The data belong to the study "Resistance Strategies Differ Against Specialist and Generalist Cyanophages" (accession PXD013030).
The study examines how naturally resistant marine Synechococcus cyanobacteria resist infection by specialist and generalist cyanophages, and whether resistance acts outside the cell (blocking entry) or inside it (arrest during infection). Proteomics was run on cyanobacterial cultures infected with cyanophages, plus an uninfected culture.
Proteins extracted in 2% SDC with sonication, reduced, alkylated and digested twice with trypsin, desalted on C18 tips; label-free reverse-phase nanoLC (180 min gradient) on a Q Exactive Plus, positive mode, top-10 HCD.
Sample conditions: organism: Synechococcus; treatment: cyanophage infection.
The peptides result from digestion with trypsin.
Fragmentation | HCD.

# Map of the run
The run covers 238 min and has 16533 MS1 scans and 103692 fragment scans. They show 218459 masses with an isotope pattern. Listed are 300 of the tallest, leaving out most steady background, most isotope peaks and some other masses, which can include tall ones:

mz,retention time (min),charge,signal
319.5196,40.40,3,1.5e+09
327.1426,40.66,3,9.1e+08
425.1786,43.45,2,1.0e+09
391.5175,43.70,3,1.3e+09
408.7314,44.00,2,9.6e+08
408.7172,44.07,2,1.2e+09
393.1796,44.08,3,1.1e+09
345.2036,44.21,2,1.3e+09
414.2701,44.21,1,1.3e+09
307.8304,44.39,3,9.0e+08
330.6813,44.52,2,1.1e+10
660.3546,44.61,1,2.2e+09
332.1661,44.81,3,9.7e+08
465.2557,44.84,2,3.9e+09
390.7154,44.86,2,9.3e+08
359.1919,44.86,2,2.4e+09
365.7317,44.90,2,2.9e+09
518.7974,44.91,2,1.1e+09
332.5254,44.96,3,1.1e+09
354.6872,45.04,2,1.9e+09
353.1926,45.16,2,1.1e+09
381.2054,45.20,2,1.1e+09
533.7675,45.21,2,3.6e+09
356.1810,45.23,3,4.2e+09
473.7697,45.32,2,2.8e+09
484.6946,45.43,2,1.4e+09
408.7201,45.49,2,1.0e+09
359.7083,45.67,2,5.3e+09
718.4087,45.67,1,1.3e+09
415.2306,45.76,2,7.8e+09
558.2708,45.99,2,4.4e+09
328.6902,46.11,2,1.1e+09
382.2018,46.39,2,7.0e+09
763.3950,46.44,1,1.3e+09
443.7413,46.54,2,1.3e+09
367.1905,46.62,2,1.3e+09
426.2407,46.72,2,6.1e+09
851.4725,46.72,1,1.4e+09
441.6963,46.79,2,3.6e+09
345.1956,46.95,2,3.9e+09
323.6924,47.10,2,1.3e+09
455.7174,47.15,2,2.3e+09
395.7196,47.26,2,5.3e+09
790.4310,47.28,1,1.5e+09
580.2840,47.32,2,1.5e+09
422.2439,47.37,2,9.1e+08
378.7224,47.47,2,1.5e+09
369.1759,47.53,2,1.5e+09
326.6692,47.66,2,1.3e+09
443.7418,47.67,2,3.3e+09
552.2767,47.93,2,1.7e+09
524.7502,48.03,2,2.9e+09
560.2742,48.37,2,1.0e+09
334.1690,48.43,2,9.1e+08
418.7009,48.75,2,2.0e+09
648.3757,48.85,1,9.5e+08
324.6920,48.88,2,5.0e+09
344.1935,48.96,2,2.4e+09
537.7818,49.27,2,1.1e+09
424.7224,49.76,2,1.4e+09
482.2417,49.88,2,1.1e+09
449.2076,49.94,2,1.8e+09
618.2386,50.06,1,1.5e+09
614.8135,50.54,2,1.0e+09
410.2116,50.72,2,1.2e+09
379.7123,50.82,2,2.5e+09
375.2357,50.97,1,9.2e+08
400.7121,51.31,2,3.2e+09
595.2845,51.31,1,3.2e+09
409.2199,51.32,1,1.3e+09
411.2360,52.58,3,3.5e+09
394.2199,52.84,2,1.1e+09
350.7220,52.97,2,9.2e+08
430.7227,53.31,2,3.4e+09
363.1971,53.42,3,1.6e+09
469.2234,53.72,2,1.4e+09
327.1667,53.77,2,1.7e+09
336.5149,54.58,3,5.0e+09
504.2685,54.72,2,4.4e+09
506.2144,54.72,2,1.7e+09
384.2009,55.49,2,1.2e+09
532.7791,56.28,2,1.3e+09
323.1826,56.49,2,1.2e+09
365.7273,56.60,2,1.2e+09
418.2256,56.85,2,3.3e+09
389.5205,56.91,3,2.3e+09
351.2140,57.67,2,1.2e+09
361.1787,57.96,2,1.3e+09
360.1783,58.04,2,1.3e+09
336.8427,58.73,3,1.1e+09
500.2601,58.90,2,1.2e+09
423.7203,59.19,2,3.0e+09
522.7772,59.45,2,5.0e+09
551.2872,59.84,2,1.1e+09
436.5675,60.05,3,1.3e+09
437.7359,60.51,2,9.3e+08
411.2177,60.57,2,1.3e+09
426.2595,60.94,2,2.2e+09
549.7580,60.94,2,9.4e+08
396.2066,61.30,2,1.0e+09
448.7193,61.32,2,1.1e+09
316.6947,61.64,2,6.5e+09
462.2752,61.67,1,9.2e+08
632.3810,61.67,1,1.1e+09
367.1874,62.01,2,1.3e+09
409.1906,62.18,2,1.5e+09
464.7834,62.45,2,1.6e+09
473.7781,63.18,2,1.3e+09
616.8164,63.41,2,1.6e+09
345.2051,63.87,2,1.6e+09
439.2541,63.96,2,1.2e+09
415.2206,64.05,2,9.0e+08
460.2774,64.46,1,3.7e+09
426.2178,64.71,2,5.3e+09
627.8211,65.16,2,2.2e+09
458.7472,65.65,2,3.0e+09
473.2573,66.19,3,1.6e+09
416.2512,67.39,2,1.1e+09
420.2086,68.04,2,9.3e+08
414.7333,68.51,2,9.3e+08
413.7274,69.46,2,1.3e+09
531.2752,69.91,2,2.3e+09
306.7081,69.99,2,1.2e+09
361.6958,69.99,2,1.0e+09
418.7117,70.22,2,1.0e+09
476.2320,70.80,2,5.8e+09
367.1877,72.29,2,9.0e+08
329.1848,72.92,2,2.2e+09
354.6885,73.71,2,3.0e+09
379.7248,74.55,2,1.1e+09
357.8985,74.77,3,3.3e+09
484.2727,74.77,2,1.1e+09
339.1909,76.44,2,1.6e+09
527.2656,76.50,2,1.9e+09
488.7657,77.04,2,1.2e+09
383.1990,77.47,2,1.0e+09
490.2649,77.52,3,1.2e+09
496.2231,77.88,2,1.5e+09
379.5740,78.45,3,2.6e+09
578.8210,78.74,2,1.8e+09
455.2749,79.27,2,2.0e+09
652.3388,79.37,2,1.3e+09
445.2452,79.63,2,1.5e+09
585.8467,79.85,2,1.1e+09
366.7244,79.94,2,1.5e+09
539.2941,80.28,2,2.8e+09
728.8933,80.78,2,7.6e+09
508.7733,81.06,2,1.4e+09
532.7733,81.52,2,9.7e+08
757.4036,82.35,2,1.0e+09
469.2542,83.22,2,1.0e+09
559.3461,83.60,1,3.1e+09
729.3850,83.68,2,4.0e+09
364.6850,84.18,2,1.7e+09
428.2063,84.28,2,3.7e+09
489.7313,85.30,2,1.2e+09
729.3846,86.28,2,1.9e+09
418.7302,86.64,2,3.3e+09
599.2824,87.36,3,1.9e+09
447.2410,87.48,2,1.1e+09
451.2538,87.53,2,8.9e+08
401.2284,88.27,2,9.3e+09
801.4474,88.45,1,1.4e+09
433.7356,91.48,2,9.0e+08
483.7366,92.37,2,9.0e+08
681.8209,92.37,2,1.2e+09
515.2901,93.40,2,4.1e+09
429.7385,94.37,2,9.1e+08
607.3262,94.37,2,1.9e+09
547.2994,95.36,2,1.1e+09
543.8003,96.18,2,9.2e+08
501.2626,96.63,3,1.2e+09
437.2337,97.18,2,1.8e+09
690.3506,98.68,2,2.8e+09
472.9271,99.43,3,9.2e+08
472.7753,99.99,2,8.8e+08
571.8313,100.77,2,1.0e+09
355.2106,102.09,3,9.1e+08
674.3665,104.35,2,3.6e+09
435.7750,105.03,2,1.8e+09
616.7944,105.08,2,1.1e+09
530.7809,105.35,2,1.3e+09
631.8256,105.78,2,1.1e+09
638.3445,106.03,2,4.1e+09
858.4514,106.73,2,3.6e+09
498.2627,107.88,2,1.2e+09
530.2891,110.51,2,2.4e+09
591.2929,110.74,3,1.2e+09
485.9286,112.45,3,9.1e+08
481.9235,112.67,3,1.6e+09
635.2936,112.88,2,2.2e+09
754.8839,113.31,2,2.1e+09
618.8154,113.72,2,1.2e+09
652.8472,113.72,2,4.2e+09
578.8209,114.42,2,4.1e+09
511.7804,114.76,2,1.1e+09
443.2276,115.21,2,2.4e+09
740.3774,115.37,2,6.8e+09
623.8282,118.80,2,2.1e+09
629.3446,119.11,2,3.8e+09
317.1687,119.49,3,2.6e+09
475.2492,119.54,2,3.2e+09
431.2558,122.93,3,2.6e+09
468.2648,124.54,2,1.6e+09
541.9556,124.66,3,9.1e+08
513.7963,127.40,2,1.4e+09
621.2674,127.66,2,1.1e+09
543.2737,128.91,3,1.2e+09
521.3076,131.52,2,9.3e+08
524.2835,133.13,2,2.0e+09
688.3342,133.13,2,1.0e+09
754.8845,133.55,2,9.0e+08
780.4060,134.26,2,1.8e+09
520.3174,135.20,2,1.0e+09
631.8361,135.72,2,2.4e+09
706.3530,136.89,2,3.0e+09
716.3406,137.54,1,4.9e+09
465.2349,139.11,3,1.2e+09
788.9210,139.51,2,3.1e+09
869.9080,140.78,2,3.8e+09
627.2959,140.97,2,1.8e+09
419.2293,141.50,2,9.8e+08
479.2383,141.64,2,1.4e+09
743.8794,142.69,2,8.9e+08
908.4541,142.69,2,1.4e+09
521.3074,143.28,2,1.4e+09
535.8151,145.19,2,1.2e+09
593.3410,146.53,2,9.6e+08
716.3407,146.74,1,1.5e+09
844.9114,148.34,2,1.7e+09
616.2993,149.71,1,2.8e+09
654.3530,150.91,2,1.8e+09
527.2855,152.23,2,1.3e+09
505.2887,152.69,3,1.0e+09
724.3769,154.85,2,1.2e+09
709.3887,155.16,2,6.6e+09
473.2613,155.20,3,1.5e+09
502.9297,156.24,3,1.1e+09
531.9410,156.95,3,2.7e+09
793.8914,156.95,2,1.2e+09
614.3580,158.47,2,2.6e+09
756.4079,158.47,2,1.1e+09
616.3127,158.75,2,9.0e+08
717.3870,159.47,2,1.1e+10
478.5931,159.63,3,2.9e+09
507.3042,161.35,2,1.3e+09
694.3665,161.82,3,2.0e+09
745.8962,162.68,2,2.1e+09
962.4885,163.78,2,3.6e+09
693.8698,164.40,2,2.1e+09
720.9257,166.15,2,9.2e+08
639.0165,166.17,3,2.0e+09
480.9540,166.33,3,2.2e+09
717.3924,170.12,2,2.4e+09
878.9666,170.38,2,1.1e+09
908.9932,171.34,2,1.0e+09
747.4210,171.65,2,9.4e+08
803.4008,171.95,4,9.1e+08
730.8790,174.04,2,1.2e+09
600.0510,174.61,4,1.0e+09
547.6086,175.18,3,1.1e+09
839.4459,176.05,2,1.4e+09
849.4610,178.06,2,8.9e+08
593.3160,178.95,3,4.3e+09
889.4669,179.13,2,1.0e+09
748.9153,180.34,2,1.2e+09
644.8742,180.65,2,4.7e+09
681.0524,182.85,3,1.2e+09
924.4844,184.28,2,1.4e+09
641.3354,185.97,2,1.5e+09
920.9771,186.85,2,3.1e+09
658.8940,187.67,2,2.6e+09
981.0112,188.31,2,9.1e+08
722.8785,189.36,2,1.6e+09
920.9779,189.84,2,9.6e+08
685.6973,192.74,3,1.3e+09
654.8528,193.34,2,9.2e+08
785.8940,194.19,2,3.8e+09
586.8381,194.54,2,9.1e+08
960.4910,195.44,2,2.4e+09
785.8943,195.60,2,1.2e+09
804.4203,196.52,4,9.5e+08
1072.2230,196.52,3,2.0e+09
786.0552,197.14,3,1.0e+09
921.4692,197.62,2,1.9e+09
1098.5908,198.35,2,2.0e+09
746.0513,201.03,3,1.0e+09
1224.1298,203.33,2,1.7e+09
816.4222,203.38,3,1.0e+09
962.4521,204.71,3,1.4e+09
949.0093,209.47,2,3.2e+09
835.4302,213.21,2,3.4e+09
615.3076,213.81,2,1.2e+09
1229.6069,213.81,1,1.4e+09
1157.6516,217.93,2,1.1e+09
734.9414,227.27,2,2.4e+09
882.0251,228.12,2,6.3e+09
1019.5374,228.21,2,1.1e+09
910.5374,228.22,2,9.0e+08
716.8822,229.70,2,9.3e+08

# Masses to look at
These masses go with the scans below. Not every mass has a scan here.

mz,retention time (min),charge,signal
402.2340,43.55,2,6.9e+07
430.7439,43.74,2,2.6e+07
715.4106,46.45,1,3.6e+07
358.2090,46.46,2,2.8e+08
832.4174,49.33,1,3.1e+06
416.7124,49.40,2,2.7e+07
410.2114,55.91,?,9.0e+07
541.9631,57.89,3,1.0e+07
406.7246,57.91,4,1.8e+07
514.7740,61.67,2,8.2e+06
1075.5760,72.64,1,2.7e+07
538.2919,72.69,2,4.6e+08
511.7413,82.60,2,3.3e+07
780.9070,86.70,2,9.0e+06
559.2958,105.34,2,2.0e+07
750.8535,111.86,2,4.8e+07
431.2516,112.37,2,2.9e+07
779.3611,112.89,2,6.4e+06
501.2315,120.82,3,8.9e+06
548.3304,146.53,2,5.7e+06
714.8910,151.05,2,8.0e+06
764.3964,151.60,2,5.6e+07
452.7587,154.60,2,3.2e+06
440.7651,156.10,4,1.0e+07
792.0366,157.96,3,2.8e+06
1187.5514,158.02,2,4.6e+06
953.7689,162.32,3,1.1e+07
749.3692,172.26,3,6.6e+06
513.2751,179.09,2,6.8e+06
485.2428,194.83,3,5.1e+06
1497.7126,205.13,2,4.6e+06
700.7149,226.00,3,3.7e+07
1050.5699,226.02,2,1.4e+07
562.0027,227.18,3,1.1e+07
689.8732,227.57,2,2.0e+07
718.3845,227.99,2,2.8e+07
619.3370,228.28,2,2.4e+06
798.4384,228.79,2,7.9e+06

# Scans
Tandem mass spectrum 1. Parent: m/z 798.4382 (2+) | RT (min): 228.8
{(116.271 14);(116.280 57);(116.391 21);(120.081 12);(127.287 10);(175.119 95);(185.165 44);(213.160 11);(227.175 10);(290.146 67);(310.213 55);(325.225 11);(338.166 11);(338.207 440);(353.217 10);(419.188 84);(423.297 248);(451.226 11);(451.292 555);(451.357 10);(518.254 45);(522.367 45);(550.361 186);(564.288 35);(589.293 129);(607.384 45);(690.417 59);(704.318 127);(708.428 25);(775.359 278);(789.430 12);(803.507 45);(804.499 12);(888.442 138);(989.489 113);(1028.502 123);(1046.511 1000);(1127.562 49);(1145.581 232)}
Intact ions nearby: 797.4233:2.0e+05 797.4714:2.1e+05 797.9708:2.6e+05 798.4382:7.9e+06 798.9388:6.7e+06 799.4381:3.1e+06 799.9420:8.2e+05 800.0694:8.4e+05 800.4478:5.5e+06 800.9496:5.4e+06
Labelled peaks: 1046.511 = y10, 451.292 = b4, 338.207 = b3, 775.359 = y7, 423.297 = a4, 1145.581 = y11, 550.361 = b5, 888.442 = y8, 589.293 = y5, 704.318 = y6, 1028.502 = y10-H2O, 989.489 = y9, 175.119 = y1, 419.188 = y3, 290.146 = y2, 690.417 = b7-H2O, 310.213 = a3, 1127.562 = y11-H2O, 518.254 = y4, 522.367 = a5, 607.384 = b6, 803.507 = b8-H2O, 185.165 = int(LV-CO), 564.288 = y11-H2O^2+, 708.428 = b7, 789.430 = p-H2O^2+, 213.160 = int(LV), 227.175 = int(LL)
Candidate peptides:
* (pyro)-QLLLVGTLADAVEDR	very high

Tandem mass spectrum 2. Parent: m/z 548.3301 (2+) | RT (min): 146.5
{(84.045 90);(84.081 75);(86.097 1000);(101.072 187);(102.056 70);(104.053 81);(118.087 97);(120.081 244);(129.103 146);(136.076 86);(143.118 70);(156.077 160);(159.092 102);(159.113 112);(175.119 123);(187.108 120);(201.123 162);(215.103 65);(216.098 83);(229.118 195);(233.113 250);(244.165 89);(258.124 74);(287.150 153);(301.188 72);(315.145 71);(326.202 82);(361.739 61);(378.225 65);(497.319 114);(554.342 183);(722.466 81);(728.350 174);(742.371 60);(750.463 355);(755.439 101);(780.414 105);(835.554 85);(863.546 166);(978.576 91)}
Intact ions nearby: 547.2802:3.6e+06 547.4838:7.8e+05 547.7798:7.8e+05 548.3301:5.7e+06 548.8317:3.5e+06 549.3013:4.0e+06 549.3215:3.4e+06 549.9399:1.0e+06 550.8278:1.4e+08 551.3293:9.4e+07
Labelled peaks: -
Candidate peptides: unknown

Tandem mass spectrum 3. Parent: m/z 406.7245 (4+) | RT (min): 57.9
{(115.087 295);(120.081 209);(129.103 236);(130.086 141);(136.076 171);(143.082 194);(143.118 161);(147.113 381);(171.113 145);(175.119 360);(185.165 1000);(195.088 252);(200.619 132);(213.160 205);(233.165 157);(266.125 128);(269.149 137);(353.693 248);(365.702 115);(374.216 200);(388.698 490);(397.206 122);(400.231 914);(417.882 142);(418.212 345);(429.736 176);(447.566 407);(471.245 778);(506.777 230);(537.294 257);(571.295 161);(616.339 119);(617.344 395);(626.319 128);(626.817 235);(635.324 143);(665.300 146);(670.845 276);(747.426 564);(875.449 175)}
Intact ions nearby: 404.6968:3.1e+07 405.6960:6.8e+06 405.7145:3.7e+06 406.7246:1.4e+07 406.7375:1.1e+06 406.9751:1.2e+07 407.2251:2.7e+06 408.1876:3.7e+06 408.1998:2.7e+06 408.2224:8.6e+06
Labelled peaks: 185.165 = a2, 400.231 = y3, 471.245 = y12^3+, 747.426 = y6, 447.566 = y11^3+, 175.119 = y1, 115.087 = int(AA-CO), 670.845 = y11^2+, 537.294 = y4, 626.817 = y10-NH3^2+, 506.777 = y8^2+, 213.160 = b2, 374.216 = y6^2+, 143.082 = int(AA), 429.736 = y7-NH3^2+, 143.118 = int(VA-CO), 571.295 = y9^2+, 171.113 = int(VA), 635.324 = y10^2+, 269.149 = y4^2+, 200.619 = y3^2+, 266.125 = int(HQ), 626.319 = y10-H2O^2+, 365.702 = y6-NH3^2+
Candidate peptides:
* LVAAQEHQPLHPQR	very high

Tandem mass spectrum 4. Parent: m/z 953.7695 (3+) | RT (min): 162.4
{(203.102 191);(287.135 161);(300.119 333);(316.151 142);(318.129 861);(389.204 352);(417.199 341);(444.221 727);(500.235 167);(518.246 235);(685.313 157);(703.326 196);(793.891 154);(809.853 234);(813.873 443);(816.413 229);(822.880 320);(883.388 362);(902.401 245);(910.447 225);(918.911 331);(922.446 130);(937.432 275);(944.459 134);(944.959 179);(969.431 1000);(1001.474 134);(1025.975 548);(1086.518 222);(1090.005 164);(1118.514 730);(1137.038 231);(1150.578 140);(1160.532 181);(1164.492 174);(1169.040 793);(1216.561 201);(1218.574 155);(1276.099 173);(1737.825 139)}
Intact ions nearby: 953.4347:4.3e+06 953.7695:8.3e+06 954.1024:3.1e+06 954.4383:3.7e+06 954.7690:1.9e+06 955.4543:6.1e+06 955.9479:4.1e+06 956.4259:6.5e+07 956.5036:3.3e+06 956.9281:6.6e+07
Labelled peaks: -
Candidate peptides: unidentified

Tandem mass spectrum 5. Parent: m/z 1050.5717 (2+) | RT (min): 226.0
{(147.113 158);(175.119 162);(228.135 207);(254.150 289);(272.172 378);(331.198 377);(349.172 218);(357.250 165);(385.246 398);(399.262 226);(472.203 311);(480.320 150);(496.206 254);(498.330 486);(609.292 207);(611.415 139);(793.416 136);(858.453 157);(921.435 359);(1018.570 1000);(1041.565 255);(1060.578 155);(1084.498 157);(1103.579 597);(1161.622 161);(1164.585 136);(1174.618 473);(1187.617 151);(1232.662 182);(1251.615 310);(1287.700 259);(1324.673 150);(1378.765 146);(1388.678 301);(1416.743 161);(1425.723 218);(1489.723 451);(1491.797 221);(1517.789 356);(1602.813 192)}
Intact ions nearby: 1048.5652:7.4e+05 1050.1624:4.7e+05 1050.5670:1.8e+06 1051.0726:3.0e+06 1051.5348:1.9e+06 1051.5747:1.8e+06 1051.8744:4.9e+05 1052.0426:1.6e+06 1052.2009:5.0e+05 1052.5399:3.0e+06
Labelled peaks: 1018.570 = p-CH4SO^2+, 498.330 = b5, 1489.723 = y13, 385.246 = b4, 1251.615 = y11, 1388.678 = y12, 254.150 = b3-H2O, 1041.565 = p-H2O^2+, 496.206 = y4, 399.262 = int(TALL), 349.172 = y3, 1425.723 = y13-CH4SO, 609.292 = y5, 1602.813 = y14, 357.250 = a4, 147.113 = y1, 858.453 = y15^2+, 1187.617 = y11-CH4SO, 480.320 = b5-H2O, 1324.673 = y12-CH4SO, 1378.765 = b13, 611.415 = b6, 793.416 = y7, 1164.585 = y10
Candidate peptides:
* VTALLITHSIEEALLM(ox)SDK	very high

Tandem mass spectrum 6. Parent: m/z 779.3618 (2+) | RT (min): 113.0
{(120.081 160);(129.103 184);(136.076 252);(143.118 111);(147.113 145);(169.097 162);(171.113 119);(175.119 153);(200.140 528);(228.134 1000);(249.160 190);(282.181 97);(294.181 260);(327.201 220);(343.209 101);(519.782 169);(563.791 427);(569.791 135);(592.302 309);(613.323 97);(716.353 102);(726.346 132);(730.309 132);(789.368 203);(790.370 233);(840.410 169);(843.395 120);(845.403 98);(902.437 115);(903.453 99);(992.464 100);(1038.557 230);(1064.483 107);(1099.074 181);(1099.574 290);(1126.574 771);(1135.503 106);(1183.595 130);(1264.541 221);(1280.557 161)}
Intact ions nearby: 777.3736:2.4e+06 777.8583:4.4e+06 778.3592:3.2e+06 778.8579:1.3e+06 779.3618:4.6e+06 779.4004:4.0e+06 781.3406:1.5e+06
Labelled peaks: -
Candidate peptides: none found

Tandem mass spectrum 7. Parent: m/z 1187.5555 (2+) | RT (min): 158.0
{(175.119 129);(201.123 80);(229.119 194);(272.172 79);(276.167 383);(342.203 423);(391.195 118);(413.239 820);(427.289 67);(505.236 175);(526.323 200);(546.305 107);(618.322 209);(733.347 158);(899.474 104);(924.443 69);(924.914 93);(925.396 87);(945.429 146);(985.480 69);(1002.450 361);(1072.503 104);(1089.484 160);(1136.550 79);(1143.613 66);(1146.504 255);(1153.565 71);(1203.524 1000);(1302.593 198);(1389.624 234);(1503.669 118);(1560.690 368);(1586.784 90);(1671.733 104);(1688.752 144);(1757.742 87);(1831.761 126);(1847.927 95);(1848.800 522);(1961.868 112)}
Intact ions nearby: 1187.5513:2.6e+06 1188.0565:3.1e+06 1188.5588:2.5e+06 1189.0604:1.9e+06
Labelled peaks: 1203.524 = y12, 413.239 = b4, 342.203 = b3, 276.167 = y2, 1560.690 = y16, 1002.450 = y9, 1146.504 = y11, 1389.624 = y14, 618.322 = y5, 526.323 = b5, 1302.593 = y13, 229.119 = b2, 505.236 = y4, 1089.484 = y10, 733.347 = y6, 945.429 = y8, 1688.752 = y17, 175.119 = y1, 1831.761 = y18-NH3, 391.195 = y3, 1503.669 = y15, 1961.868 = y19, 1072.503 = b10, 1671.733 = y17-NH3, 201.123 = a2, 1153.565 = b11-H2O, 985.480 = b9
Candidate peptides:
* DLLAIC(cam)QGNSVGGSGPDDLNDTR	very high

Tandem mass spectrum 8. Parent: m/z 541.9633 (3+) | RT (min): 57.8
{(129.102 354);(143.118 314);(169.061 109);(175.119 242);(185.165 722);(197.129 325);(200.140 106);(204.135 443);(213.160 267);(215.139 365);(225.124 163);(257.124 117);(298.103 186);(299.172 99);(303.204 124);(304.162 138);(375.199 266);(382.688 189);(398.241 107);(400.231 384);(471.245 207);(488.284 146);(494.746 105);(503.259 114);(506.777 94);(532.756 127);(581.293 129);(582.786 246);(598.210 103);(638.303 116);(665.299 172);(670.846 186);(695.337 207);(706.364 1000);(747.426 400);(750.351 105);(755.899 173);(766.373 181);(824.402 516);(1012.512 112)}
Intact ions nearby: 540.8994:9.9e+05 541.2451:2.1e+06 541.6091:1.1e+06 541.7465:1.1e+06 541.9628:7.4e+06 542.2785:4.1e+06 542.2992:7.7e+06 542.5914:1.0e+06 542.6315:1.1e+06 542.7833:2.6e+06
The same neutral mass as scan 3, in a different charge state and at about the same time. The peaks in common include scan 3's b2, y1, y3, y6, y8^2+, y11^2+ and y12^3+.
Labelled peaks: 706.364 = y12^2+, 185.165 = a2, 747.426 = y6, 400.231 = y3, 213.160 = b2, 375.199 = b7^2+, 175.119 = y1, 471.245 = y12^3+, 670.846 = y11^2+, 755.899 = y13^2+, 506.777 = y8^2+
Candidate peptides:
* LVAAQEHQPLHPQR	very high

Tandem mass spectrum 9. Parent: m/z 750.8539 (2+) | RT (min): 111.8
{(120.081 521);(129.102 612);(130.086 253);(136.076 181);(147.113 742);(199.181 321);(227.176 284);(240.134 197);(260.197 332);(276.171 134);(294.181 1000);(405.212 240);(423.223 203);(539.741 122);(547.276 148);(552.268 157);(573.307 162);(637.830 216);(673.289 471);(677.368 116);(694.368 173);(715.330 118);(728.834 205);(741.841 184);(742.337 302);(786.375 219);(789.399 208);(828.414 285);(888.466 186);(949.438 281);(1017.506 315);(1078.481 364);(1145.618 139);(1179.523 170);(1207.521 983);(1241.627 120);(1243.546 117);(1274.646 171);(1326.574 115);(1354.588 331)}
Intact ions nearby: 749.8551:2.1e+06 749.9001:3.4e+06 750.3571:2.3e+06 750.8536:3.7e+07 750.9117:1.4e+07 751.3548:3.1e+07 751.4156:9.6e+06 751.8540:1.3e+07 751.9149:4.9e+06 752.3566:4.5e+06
Labelled peaks: 294.181 = y2, 1207.521 = b10, 147.113 = y1, 129.102 = y1-H2O, 120.081 = Imm-F, 673.289 = b6, 1078.481 = b9, 1354.588 = b11, 742.337 = p-NH3^2+, 828.414 = y6, 949.438 = b8, 130.086 = y1-NH3, 405.212 = y3-H2O, 786.375 = b7, 423.223 = y3, 741.841 = p-H2O^2+, 136.076 = Imm-Y, 1179.523 = a10, 552.268 = y4, 276.171 = y2-H2O, 539.741 = b9^2+, 715.330 = y5, 1243.546 = y10
Candidate peptides:
* TREGNDLYEEFK	very high

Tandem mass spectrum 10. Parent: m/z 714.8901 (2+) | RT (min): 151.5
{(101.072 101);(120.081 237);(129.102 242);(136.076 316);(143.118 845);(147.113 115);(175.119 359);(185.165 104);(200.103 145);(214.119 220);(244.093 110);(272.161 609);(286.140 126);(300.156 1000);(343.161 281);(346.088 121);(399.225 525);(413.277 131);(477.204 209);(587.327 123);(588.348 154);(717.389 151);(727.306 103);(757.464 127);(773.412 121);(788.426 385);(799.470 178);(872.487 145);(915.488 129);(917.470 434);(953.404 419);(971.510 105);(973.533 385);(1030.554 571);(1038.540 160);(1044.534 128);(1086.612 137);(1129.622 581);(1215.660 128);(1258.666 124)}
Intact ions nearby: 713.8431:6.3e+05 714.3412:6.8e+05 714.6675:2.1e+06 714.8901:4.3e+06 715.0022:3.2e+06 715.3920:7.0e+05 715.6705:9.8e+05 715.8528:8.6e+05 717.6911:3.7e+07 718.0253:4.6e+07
Labelled peaks: 300.156 = b2, 143.118 = a1, 272.161 = a2, 1129.622 = y10, 1030.554 = y9, 399.225 = b3, 917.470 = y8, 788.426 = y7, 175.119 = y1, 588.348 = y5, 717.389 = y6, 1258.666 = y11, 101.072 = Imm-Q
Candidate peptides:
* (cam)-LEVLEAETQLAR	moderate

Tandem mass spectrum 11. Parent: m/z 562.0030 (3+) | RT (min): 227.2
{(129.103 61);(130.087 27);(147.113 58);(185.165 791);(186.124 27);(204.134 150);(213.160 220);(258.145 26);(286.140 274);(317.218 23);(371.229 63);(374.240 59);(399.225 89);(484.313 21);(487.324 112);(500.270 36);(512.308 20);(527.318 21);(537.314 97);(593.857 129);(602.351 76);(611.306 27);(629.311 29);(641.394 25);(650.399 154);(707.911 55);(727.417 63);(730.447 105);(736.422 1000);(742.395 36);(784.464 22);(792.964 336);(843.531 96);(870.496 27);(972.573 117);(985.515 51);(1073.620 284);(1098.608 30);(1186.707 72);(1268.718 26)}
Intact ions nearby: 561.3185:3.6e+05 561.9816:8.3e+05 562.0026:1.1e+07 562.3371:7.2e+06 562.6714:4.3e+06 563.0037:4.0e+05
Labelled peaks: 736.422 = y14^2+, 185.165 = a2, 792.964 = y15^2+, 1073.620 = y10, 286.140 = int(LGD), 213.160 = b2, 650.399 = y12^2+, 204.134 = y2, 593.857 = y11^2+, 972.573 = y9, 487.324 = y5, 730.447 = y7, 537.314 = y10^2+, 843.531 = y8, 399.225 = int(LGDL), 602.351 = y6, 1186.707 = y11, 727.417 = y14-H2O^2+, 371.229 = int(ELK), 129.103 = y1-H2O, 374.240 = y4, 147.113 = y1, 707.911 = y13^2+, 186.124 = y2-H2O, 130.087 = y1-NH3, 641.394 = y12-H2O^2+, 317.218 = y3
Candidate peptides:
* VLGDLLTELKDLGLGK	very high

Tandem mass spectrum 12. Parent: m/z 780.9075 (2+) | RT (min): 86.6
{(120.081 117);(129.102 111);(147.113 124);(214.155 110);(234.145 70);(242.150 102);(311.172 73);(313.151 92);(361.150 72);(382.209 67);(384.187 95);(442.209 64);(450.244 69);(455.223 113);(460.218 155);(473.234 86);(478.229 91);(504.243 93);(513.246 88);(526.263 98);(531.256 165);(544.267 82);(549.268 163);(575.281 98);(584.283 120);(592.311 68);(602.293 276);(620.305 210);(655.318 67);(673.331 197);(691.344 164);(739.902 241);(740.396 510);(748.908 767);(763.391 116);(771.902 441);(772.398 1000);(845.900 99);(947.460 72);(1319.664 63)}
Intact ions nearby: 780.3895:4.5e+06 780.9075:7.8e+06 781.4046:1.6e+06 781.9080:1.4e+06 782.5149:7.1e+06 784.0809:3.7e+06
Labelled peaks: 772.398 = p-NH3^2+, 748.908 = p-CH4SO^2+, 771.902 = p-H2O^2+, 147.113 = y1, 129.102 = y1-H2O, 214.155 = a2, 242.150 = b2, 1319.664 = y12
Candidate peptides:
* QLLEM(ox)RPGLSGSEK	low

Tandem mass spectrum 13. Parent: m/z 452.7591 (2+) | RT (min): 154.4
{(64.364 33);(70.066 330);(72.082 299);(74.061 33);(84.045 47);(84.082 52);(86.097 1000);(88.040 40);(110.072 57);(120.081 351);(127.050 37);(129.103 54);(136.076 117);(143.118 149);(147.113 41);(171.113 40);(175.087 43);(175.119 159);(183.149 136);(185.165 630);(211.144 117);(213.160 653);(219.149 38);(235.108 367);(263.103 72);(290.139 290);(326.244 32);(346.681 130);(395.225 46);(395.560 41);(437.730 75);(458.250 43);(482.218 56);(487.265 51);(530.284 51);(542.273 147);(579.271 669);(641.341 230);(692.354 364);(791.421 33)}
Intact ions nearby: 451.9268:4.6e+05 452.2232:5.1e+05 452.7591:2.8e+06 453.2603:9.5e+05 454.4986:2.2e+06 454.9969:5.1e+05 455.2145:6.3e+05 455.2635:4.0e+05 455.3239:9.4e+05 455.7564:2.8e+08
Labelled peaks: 86.097 = Imm-L/I, 579.271 = y4, 213.160 = b2, 185.165 = a2, 692.354 = y5, 120.081 = Imm-F, 70.066 = Imm-P, 72.082 = Imm-V, 290.139 = y4^2+, 175.119 = y1, 183.149 = int(LP-CO), 346.681 = y5^2+, 211.144 = int(LP), 482.218 = y3, 791.421 = y6, 326.244 = b3
Candidate peptides:
* LVLPFC(cam)R	very high

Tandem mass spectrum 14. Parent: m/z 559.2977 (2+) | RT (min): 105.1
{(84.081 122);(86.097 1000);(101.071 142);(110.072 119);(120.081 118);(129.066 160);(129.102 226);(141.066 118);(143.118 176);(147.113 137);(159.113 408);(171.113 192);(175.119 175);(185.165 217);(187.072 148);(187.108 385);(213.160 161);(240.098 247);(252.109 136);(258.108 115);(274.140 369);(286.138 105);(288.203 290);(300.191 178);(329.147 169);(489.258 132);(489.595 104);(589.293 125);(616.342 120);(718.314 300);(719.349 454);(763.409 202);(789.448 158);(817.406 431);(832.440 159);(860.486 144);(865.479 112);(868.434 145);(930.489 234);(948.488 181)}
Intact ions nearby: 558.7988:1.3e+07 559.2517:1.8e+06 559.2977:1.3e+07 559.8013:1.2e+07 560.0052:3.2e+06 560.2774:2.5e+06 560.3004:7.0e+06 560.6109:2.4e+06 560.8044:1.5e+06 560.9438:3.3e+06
Labelled peaks: 86.097 = Imm-L/I, 274.140 = y3-NH3, 240.098 = b2-H2O, 129.102 = y1-H2O, 329.147 = b3, 789.448 = y8, 860.486 = y9, 101.071 = Imm-Q, 147.113 = y1, 84.081 = Imm-K-NH3, 258.108 = b2
Candidate peptides:
* (ac)-SQAASINIGSK	moderate

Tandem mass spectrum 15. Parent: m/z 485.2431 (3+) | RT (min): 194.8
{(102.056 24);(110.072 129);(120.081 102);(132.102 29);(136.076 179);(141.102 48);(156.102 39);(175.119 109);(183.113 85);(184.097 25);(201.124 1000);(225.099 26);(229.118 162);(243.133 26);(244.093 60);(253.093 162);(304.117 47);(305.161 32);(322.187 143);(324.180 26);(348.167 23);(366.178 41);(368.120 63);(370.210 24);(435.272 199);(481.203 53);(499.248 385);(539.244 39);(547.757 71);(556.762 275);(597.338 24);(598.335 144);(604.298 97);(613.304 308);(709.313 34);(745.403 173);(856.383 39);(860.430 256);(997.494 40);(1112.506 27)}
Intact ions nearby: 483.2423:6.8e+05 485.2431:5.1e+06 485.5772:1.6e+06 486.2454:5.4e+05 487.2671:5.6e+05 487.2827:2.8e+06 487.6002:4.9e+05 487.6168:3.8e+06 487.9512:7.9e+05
Labelled peaks: 201.124 = a2, 499.248 = y7^2+, 613.304 = y9^2+, 556.762 = y8^2+, 860.430 = y6, 435.272 = y3, 136.076 = Imm-Y, 745.403 = y5, 253.093 = int(DH), 229.118 = b2, 598.335 = y4, 322.187 = y2, 110.072 = Imm-H, 175.119 = y1, 120.081 = Imm-F, 604.298 = y9-H2O^2+, 547.757 = y8-H2O^2+, 368.120 = int(DHD), 481.203 = int(IDHD), 366.178 = int(IDH), 997.494 = y7, 856.383 = b7, 709.313 = b6, 305.161 = y2-NH3, 225.099 = int(DH-CO)
Candidate peptides:
* DLIDHDFYLFR	very high

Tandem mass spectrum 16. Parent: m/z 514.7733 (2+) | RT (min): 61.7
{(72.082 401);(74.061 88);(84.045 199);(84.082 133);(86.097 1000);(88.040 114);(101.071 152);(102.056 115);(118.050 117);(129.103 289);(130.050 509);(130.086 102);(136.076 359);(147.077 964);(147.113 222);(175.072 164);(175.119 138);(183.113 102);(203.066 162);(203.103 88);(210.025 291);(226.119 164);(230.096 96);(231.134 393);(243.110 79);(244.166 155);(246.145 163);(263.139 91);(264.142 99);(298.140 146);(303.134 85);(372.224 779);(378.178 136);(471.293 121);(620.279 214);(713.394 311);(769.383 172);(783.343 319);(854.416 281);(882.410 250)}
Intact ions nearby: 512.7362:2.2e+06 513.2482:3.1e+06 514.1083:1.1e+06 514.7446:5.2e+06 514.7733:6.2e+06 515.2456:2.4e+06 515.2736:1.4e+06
Labelled peaks: 86.097 = Imm-L/I, 372.224 = y3, 72.082 = Imm-V, 713.394 = y6, 129.103 = y1-H2O, 147.113 = y1, 84.045 = Imm-Q-NH3, 175.072 = a2, 203.066 = b2, 101.071 = Imm-Q, 298.140 = b3-H2O, 84.082 = Imm-K-NH3, 471.293 = y4, 88.040 = a1, 130.086 = y1-NH3
Candidate peptides:
* DSLNQVPQK	very high

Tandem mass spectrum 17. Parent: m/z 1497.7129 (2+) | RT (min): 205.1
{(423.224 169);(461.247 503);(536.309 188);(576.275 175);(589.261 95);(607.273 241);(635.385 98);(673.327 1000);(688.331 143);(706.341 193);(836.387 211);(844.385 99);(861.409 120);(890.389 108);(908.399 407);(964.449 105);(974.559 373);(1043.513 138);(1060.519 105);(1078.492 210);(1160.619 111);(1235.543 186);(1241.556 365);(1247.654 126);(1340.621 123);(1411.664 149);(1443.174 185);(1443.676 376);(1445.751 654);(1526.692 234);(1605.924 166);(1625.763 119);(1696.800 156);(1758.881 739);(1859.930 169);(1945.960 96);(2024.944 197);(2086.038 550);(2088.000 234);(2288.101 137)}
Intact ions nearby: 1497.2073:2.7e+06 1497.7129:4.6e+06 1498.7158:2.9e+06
Labelled peaks: 1758.881 = y16, 1445.751 = y13, 2086.038 = y19, 908.399 = b9, 974.559 = y8, 607.273 = b6, 706.341 = b7, 536.309 = y4, 1235.543 = b12, 423.224 = y3, 1859.930 = y17, 688.331 = b7-H2O, 1043.513 = y19^2+, 2288.101 = y21, 1247.654 = y11, 1160.619 = y10, 890.389 = b9-H2O, 589.261 = b6-H2O
Candidate peptides:
* YVASADVSDPETPTDPTSGEPLEVLFEK as its M+1 isotope	high

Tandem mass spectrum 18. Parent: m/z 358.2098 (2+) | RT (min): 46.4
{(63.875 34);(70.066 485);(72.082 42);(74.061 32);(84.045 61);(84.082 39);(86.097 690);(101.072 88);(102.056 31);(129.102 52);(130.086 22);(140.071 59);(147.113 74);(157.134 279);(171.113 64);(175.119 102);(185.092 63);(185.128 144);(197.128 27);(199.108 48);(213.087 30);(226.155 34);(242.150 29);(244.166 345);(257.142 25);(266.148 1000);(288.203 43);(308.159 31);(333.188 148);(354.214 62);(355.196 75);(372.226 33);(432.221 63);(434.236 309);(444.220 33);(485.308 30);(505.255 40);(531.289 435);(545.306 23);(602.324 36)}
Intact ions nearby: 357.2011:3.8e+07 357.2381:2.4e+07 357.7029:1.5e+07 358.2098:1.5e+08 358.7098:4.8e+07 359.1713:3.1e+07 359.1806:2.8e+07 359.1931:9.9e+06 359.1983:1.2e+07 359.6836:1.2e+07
Labelled peaks: 266.148 = y5^2+, 86.097 = Imm-L/I, 70.066 = Imm-P, 531.289 = y5, 434.236 = y4, 157.134 = a2, 333.188 = y3, 185.128 = b2, 175.119 = y1, 171.113 = int(PT-CO), 199.108 = int(PT), 602.324 = y6, 74.061 = Imm-T, 257.142 = y5-H2O^2+
Candidate peptides:
* LAPTASR	very high

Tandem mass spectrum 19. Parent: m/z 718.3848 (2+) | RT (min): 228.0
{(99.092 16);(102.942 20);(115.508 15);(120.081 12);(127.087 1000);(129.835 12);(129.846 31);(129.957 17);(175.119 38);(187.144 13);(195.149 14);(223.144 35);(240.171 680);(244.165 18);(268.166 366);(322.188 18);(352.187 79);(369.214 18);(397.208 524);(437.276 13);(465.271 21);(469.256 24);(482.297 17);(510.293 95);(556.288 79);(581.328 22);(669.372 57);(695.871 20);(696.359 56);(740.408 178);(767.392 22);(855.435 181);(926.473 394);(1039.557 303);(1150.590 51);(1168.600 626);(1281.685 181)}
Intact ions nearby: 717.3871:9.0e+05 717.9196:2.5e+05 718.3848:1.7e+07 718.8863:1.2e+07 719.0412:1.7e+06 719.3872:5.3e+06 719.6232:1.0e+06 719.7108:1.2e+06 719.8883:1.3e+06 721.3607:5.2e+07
Labelled peaks: 127.087 = a1, 240.171 = a2, 1168.600 = y10, 397.208 = b3, 926.473 = y8, 268.166 = b2, 1039.557 = y9, 855.435 = y7, 1281.685 = y11, 740.408 = y6, 510.293 = b4, 556.288 = y4, 669.372 = y5, 696.359 = b6, 1150.590 = y10-H2O, 175.119 = y1, 469.256 = y3, 581.328 = b5, 767.392 = b7, 322.188 = y2, 369.214 = a3, 482.297 = a4, 120.081 = Imm-F
Candidate peptides:
* (cam)-PLEIADALSFFR	moderate

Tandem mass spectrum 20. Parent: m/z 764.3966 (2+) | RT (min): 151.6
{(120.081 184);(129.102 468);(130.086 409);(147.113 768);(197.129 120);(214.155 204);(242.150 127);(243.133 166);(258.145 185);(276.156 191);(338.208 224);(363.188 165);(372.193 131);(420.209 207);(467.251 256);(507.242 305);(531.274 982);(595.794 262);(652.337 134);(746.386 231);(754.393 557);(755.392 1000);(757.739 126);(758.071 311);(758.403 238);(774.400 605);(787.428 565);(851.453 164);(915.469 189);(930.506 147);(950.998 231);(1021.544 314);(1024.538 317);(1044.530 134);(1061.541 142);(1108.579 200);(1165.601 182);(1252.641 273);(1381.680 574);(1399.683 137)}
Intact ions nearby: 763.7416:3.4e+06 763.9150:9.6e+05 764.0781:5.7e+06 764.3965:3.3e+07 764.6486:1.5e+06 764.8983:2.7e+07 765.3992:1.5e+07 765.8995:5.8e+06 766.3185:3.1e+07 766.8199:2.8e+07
Labelled peaks: 755.392 = p-H2O^2+, 531.274 = y10^2+, 147.113 = y1, 774.400 = y8, 1381.680 = b13, 754.393 = b6, 129.102 = y1-H2O, 130.086 = y1-NH3, 1021.544 = b9, 507.242 = y5, 1252.641 = b12, 595.794 = y11^2+, 467.251 = b4, 338.208 = b3, 420.209 = y4, 1108.579 = b10, 276.156 = y2, 258.145 = y2-H2O, 1165.601 = b11, 243.133 = int(LE), 363.188 = y3, 851.453 = b7, 930.506 = y9, 1061.541 = y10, 652.337 = y12^2+, 197.129 = a2
Candidate peptides:
* (pyro)-QLLEMRPGLSGSEK	very high

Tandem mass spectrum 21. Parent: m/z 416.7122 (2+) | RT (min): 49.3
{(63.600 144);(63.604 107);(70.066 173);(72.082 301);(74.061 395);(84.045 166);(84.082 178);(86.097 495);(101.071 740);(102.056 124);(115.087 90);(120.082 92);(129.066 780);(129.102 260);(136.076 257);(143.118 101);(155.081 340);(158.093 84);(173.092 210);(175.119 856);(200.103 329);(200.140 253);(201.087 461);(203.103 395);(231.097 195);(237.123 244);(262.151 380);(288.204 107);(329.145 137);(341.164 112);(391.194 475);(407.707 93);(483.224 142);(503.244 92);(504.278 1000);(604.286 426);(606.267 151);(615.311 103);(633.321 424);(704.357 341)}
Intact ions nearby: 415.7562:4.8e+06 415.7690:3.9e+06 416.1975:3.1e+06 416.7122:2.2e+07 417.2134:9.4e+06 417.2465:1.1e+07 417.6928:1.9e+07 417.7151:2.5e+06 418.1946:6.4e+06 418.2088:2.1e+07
Labelled peaks: 504.278 = y4, 175.119 = y1, 129.066 = b2, 101.071 = a2, 86.097 = Imm-L/I, 391.194 = y3, 201.087 = int(AE), 633.321 = y5, 262.151 = y2, 704.357 = y6, 200.103 = b3, 173.092 = int(AE-CO), 84.045 = Imm-E-H2O, 329.145 = b4, 102.056 = Imm-E, 615.311 = y5-H2O, 407.707 = p-H2O^2+, 158.093 = y1-NH3
Candidate peptides:
* GAAEIESR	very high

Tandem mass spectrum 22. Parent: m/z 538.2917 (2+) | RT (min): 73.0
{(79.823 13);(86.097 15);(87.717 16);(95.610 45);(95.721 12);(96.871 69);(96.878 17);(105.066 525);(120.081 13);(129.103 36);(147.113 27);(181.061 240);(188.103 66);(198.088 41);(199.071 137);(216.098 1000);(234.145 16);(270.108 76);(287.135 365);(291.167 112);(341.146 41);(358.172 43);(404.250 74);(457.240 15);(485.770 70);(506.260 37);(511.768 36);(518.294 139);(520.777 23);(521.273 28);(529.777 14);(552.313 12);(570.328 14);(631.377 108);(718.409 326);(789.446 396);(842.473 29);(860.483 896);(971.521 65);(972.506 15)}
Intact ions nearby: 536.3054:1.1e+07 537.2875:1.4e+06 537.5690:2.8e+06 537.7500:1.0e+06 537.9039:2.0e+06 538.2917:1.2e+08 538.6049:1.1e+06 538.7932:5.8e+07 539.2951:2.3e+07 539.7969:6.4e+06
Labelled peaks: 216.098 = b2, 860.483 = y9, 789.446 = y8, 287.135 = b3, 718.409 = y7, 518.294 = y5, 199.071 = b2-NH3, 291.167 = y3, 631.377 = y6, 270.108 = b3-NH3, 404.250 = y4, 485.770 = y10-H2O^2+, 188.103 = a2, 971.521 = y10-NH3, 358.172 = b4, 341.146 = b4-NH3, 198.088 = b2-H2O, 129.103 = y1-H2O, 842.473 = y9-H2O, 147.113 = y1, 234.145 = y2, 86.097 = Imm-L/I, 529.777 = p-NH3^2+
Candidate peptides:
* SQAASINIGSK	very high

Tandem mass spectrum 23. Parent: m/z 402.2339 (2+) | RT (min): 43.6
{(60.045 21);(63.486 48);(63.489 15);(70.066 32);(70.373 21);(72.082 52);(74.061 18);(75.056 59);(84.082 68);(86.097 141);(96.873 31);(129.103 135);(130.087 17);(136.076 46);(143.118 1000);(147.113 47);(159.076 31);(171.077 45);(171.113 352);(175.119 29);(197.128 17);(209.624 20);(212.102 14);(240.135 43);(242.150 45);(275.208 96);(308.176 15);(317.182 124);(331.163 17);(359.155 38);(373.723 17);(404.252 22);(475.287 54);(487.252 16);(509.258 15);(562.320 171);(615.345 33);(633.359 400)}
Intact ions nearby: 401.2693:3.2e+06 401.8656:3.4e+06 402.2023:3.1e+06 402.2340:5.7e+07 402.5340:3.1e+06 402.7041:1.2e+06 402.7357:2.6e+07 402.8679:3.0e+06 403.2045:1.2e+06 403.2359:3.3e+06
Labelled peaks: 143.118 = a2, 633.359 = y6, 171.113 = b2, 562.320 = y5, 86.097 = Imm-L/I, 129.103 = y1-H2O, 317.182 = y6^2+, 275.208 = y2, 84.082 = Imm-K-NH3, 475.287 = y4, 147.113 = y1, 242.150 = b3, 359.155 = int(ASAE), 615.345 = y6-H2O, 159.076 = int(AS), 404.252 = y3, 60.045 = Imm-S, 373.723 = y7^2+, 130.087 = y1-NH3, 308.176 = y6-H2O^2+
Candidate peptides:
* GIASAEKK	very high

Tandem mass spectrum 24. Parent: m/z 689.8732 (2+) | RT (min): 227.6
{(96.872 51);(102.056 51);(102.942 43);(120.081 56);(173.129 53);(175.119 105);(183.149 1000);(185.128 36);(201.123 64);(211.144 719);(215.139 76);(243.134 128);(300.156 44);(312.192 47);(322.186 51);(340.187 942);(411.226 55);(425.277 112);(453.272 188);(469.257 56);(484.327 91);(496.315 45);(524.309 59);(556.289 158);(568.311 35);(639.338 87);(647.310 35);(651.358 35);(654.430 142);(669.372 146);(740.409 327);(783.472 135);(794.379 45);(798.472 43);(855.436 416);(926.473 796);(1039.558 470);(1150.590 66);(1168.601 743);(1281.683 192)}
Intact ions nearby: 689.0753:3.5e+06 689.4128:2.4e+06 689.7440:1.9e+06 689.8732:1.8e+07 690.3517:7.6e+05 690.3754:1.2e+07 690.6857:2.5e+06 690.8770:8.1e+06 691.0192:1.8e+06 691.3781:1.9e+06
Labelled peaks: 183.149 = a2, 340.187 = b3, 926.473 = y8, 1168.601 = y10, 211.144 = b2, 1039.558 = y9, 855.436 = y7, 740.409 = y6, 1281.683 = y11, 453.272 = b4, 556.289 = y4, 669.372 = y5, 243.134 = int(LE), 425.277 = a4, 175.119 = y1, 639.338 = b6, 215.139 = int(LE-CO), 1150.590 = y10-H2O, 201.123 = int(LS), 524.309 = b5, 120.081 = Imm-F, 469.257 = y3, 173.129 = int(LS-CO), 102.056 = Imm-E, 322.186 = y2, 312.192 = a3, 496.315 = a5, 300.156 = int(IAD), 185.128 = int(IA), 651.358 = y5-H2O
Candidate peptides:
* PLEIADALSFFR	very high

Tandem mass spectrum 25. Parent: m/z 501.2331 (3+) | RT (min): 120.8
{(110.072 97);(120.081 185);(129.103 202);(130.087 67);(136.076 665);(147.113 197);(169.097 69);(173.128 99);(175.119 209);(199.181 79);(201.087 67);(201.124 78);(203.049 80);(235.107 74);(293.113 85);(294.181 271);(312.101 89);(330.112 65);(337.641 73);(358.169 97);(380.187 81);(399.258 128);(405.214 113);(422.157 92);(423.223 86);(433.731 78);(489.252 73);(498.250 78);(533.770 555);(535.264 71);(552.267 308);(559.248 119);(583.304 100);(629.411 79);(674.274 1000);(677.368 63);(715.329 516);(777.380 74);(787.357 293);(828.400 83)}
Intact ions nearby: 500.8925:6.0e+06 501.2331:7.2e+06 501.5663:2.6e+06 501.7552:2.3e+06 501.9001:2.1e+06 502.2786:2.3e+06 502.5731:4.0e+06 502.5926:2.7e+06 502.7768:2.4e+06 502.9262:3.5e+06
Against scan 9, the neutral mass is about 0.98 Da heavier. The peaks in common include scan 9's y1, y2, y3, y4 and y5. Shifted by that mass: that scan's b6 to 674.274, b7 to 787.357.
Labelled peaks: 674.274 = b6, 136.076 = Imm-Y, 715.329 = y5, 552.267 = y4, 787.357 = b7, 294.181 = y2, 129.103 = y1-H2O, 147.113 = y1, 120.081 = Imm-F, 559.248 = b5, 405.214 = y3-H2O, 358.169 = y5^2+, 422.157 = int(YEE), 423.223 = y3, 293.113 = int(YE), 337.641 = b6^2+, 130.087 = y1-NH3
Candidate peptides:
* TREGN(deam)DLYEEFK	high

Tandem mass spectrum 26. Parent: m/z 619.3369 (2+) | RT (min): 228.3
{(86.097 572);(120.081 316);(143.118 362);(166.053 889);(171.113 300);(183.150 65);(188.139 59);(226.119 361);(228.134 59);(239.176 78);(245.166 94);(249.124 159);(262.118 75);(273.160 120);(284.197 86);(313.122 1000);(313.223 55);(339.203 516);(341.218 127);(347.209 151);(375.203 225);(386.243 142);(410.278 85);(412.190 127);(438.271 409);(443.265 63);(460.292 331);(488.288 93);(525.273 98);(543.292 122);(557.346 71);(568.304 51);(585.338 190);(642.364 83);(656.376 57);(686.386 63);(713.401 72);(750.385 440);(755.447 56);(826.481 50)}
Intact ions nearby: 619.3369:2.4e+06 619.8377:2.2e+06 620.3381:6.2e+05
Labelled peaks: 313.122 = y2, 166.053 = y1, 86.097 = Imm-L/I, 339.203 = int(PQI), 750.385 = y6, 438.271 = int(PQIV), 143.118 = a2, 226.119 = int(PQ), 460.292 = a5, 120.081 = Imm-F, 171.113 = b2, 585.338 = b6, 249.124 = y2-CH4SO, 412.190 = y3, 341.218 = b4, 525.273 = y4, 488.288 = b5, 284.197 = b3, 713.401 = b7, 557.346 = a6, 686.386 = y6-CH4SO, 313.223 = a4, 826.481 = b8
Candidate peptides:
* GILGFPQIVFM(ox)	very high

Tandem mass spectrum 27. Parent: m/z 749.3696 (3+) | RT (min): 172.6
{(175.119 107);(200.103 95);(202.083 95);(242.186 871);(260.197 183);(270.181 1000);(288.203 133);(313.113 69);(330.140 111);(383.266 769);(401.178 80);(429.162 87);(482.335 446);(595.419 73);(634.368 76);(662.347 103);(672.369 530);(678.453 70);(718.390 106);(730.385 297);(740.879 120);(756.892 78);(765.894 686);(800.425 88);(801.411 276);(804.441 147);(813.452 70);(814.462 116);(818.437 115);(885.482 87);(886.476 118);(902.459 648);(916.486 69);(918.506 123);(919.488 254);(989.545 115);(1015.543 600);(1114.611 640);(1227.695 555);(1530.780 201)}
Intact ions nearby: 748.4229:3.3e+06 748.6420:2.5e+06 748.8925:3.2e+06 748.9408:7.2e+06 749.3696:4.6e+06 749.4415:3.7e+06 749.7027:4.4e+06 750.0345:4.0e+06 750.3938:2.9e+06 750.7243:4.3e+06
Labelled peaks: 765.894 = y14^2+, 1530.780 = y14, 918.506 = y8, 989.545 = y9, 330.140 = b3, 718.390 = y6, 202.083 = b2, 401.178 = b4, 756.892 = y14-H2O^2+, 313.113 = b3-NH3
Candidate peptides:
* SNQADSIPDTDLASIHSSLFK	high

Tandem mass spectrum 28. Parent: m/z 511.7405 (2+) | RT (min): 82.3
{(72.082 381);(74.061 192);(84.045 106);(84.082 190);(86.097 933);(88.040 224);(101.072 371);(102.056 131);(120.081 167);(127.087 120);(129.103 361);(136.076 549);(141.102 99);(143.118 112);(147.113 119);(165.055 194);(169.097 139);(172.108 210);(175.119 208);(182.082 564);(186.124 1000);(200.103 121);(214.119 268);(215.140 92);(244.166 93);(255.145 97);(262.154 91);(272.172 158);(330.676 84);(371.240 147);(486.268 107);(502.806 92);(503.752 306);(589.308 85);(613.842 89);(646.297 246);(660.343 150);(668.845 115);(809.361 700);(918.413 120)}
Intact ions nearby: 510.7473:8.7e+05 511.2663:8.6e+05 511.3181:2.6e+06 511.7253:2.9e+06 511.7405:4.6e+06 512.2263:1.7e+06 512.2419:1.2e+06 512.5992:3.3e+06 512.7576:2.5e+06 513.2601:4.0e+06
Labelled peaks: 186.124 = a2, 809.361 = y6, 136.076 = Imm-Y, 72.082 = Imm-V, 214.119 = b2, 646.297 = y5, 88.040 = Imm-D, 175.119 = y1, 272.172 = y2, 371.240 = y3, 486.268 = y4, 255.145 = y2-NH3
Candidate peptides:
* NVYC(cam)DVPR	very high

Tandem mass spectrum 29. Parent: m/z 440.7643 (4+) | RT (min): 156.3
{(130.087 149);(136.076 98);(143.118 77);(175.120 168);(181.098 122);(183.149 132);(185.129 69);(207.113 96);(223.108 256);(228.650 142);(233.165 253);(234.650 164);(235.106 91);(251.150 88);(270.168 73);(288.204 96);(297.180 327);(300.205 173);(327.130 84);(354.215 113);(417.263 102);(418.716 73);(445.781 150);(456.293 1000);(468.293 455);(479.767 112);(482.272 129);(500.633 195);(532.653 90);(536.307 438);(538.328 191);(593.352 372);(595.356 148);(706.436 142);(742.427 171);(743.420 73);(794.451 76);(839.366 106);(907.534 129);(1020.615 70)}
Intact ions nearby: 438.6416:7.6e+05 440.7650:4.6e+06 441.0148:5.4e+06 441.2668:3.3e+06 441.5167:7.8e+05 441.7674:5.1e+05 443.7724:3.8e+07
Labelled peaks: 456.293 = y4, 593.352 = y5, 297.180 = y5^2+, 233.165 = a2, 500.633 = y13^3+, 538.328 = y14^3+, 742.427 = b6, 175.120 = y1, 445.781 = y8^2+, 706.436 = y6, 228.650 = y4^2+, 482.272 = int(RPLD), 417.263 = b3, 251.150 = int(IH), 185.129 = int(AL)
Candidate peptides:
* FLRPLDQALIHPLAR	very high

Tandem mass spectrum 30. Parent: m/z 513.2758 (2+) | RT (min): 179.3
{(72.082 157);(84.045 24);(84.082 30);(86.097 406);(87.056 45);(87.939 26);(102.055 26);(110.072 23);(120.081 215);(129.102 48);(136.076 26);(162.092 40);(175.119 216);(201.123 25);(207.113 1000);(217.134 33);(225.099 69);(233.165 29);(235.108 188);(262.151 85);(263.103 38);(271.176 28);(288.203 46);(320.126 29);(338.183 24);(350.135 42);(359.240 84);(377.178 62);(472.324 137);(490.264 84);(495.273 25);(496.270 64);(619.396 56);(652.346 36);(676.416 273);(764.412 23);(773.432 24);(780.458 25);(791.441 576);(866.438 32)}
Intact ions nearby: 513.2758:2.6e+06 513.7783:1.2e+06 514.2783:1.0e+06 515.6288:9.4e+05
Labelled peaks: 207.113 = a2, 791.441 = y7, 86.097 = Imm-L/I, 676.416 = y6, 175.119 = y1, 120.081 = Imm-F, 235.108 = b2, 472.324 = y4, 359.240 = y3, 619.396 = y5, 288.203 = y2, 350.135 = b3, 263.103 = int(FD), 320.126 = int(FDG), 271.176 = y2-NH3, 773.432 = y7-H2O
Candidate peptides:
* SFDGFLALR	very high

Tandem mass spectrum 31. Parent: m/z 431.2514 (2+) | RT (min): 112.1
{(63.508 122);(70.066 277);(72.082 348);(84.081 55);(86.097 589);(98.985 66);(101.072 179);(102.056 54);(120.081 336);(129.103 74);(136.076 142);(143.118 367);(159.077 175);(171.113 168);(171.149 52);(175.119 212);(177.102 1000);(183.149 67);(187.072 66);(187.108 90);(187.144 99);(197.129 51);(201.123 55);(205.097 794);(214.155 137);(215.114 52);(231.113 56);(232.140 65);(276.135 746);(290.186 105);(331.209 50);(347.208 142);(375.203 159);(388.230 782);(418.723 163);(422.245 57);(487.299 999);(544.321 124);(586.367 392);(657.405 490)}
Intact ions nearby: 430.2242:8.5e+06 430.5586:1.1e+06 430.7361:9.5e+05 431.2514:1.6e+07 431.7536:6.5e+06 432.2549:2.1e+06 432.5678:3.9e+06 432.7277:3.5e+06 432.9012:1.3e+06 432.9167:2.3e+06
Labelled peaks: 177.102 = a2, 487.299 = y5, 205.097 = b2, 388.230 = y4, 276.135 = b3, 657.405 = y7, 586.367 = y6, 143.118 = int(AV-CO), 72.082 = Imm-V, 120.081 = Imm-F, 175.119 = y1, 171.113 = int(AV), 375.203 = b4, 347.208 = a4, 232.140 = y2, 422.245 = p-H2O^2+, 215.114 = y2-NH3, 331.209 = y3
Candidate peptides:
* GFAVVGVGR	very high

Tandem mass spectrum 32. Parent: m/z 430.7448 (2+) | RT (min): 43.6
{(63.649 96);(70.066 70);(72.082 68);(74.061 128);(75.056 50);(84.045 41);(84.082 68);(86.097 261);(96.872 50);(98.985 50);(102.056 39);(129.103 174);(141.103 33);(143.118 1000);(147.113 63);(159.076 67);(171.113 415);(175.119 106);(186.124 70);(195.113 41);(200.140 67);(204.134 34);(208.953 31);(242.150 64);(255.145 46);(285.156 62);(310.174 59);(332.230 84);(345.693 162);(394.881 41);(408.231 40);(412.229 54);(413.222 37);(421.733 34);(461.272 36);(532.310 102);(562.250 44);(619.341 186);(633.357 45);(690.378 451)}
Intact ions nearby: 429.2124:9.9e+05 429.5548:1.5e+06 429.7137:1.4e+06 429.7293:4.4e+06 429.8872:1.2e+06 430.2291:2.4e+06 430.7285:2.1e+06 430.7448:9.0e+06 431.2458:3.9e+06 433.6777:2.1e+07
Compared with scan 23, this peptide measures about 57.02 Da heavier. The peaks in common include scan 23's b2, b3 and y1. Shifted by that mass: scan 23's y2 to 332.230, y3 to 461.272, y4 to 532.310, y5 to 619.341, y6 to 690.378.
Labelled peaks: 143.118 = a2, 690.378 = y6, 171.113 = b2, 86.097 = Imm-L/I, 619.341 = y5, 129.103 = y1-H2O, 345.693 = y6^2+, 532.310 = y4, 332.230 = y2, 84.082 = Imm-K-NH3, 159.076 = int(AS), 242.150 = b3, 147.113 = y1, 310.174 = y5^2+, 84.045 = Imm-E-H2O, 102.056 = Imm-E, 461.272 = y3
Candidate peptides:
* GIASAEK(cam)K	moderate

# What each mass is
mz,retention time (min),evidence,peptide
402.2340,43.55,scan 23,GIASAEKK
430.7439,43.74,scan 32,GIASAEK(cam)K (uncertain)
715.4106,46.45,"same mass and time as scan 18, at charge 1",LAPTASR
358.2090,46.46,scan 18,LAPTASR
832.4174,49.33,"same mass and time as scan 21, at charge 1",GAAEIESR
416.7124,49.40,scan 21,GAAEIESR
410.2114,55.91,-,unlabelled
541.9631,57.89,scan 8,LVAAQEHQPLHPQR
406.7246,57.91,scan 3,LVAAQEHQPLHPQR
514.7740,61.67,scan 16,DSLNQVPQK
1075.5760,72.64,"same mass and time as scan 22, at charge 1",SQAASINIGSK
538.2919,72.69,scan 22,SQAASINIGSK
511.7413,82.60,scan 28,NVYC(cam)DVPR
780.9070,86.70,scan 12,QLLEM(ox)RPGLSGSEK (uncertain)
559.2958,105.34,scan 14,(ac)-SQAASINIGSK (uncertain)
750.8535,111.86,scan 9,TREGNDLYEEFK
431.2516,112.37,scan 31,GFAVVGVGR
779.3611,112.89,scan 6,unlabelled
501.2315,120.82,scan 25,TREGN(deam)DLYEEFK
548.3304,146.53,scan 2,unlabelled
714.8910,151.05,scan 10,(cam)-LEVLEAETQLAR (uncertain)
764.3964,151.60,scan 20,(pyro)-QLLEMRPGLSGSEK
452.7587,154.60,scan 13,LVLPFC(cam)R
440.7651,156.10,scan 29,FLRPLDQALIHPLAR
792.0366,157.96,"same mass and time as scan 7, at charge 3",DLLAIC(cam)QGNSVGGSGPDDLNDTR
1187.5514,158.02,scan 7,DLLAIC(cam)QGNSVGGSGPDDLNDTR
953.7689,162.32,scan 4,unlabelled
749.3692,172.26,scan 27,SNQADSIPDTDLASIHSSLFK
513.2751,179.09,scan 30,SFDGFLALR
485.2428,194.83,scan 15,DLIDHDFYLFR
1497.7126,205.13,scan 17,YVASADVSDPETPTDPTSGEPLEVLFEK as its M+1 isotope
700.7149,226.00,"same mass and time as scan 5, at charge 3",VTALLITHSIEEALLM(ox)SDK
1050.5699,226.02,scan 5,VTALLITHSIEEALLM(ox)SDK
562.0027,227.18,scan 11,VLGDLLTELKDLGLGK
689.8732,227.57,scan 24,PLEIADALSFFR
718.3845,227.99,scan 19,(cam)-PLEIADALSFFR (uncertain)
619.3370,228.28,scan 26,GILGFPQIVFM(ox)
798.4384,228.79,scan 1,(pyro)-QLLLVGTLADAVEDR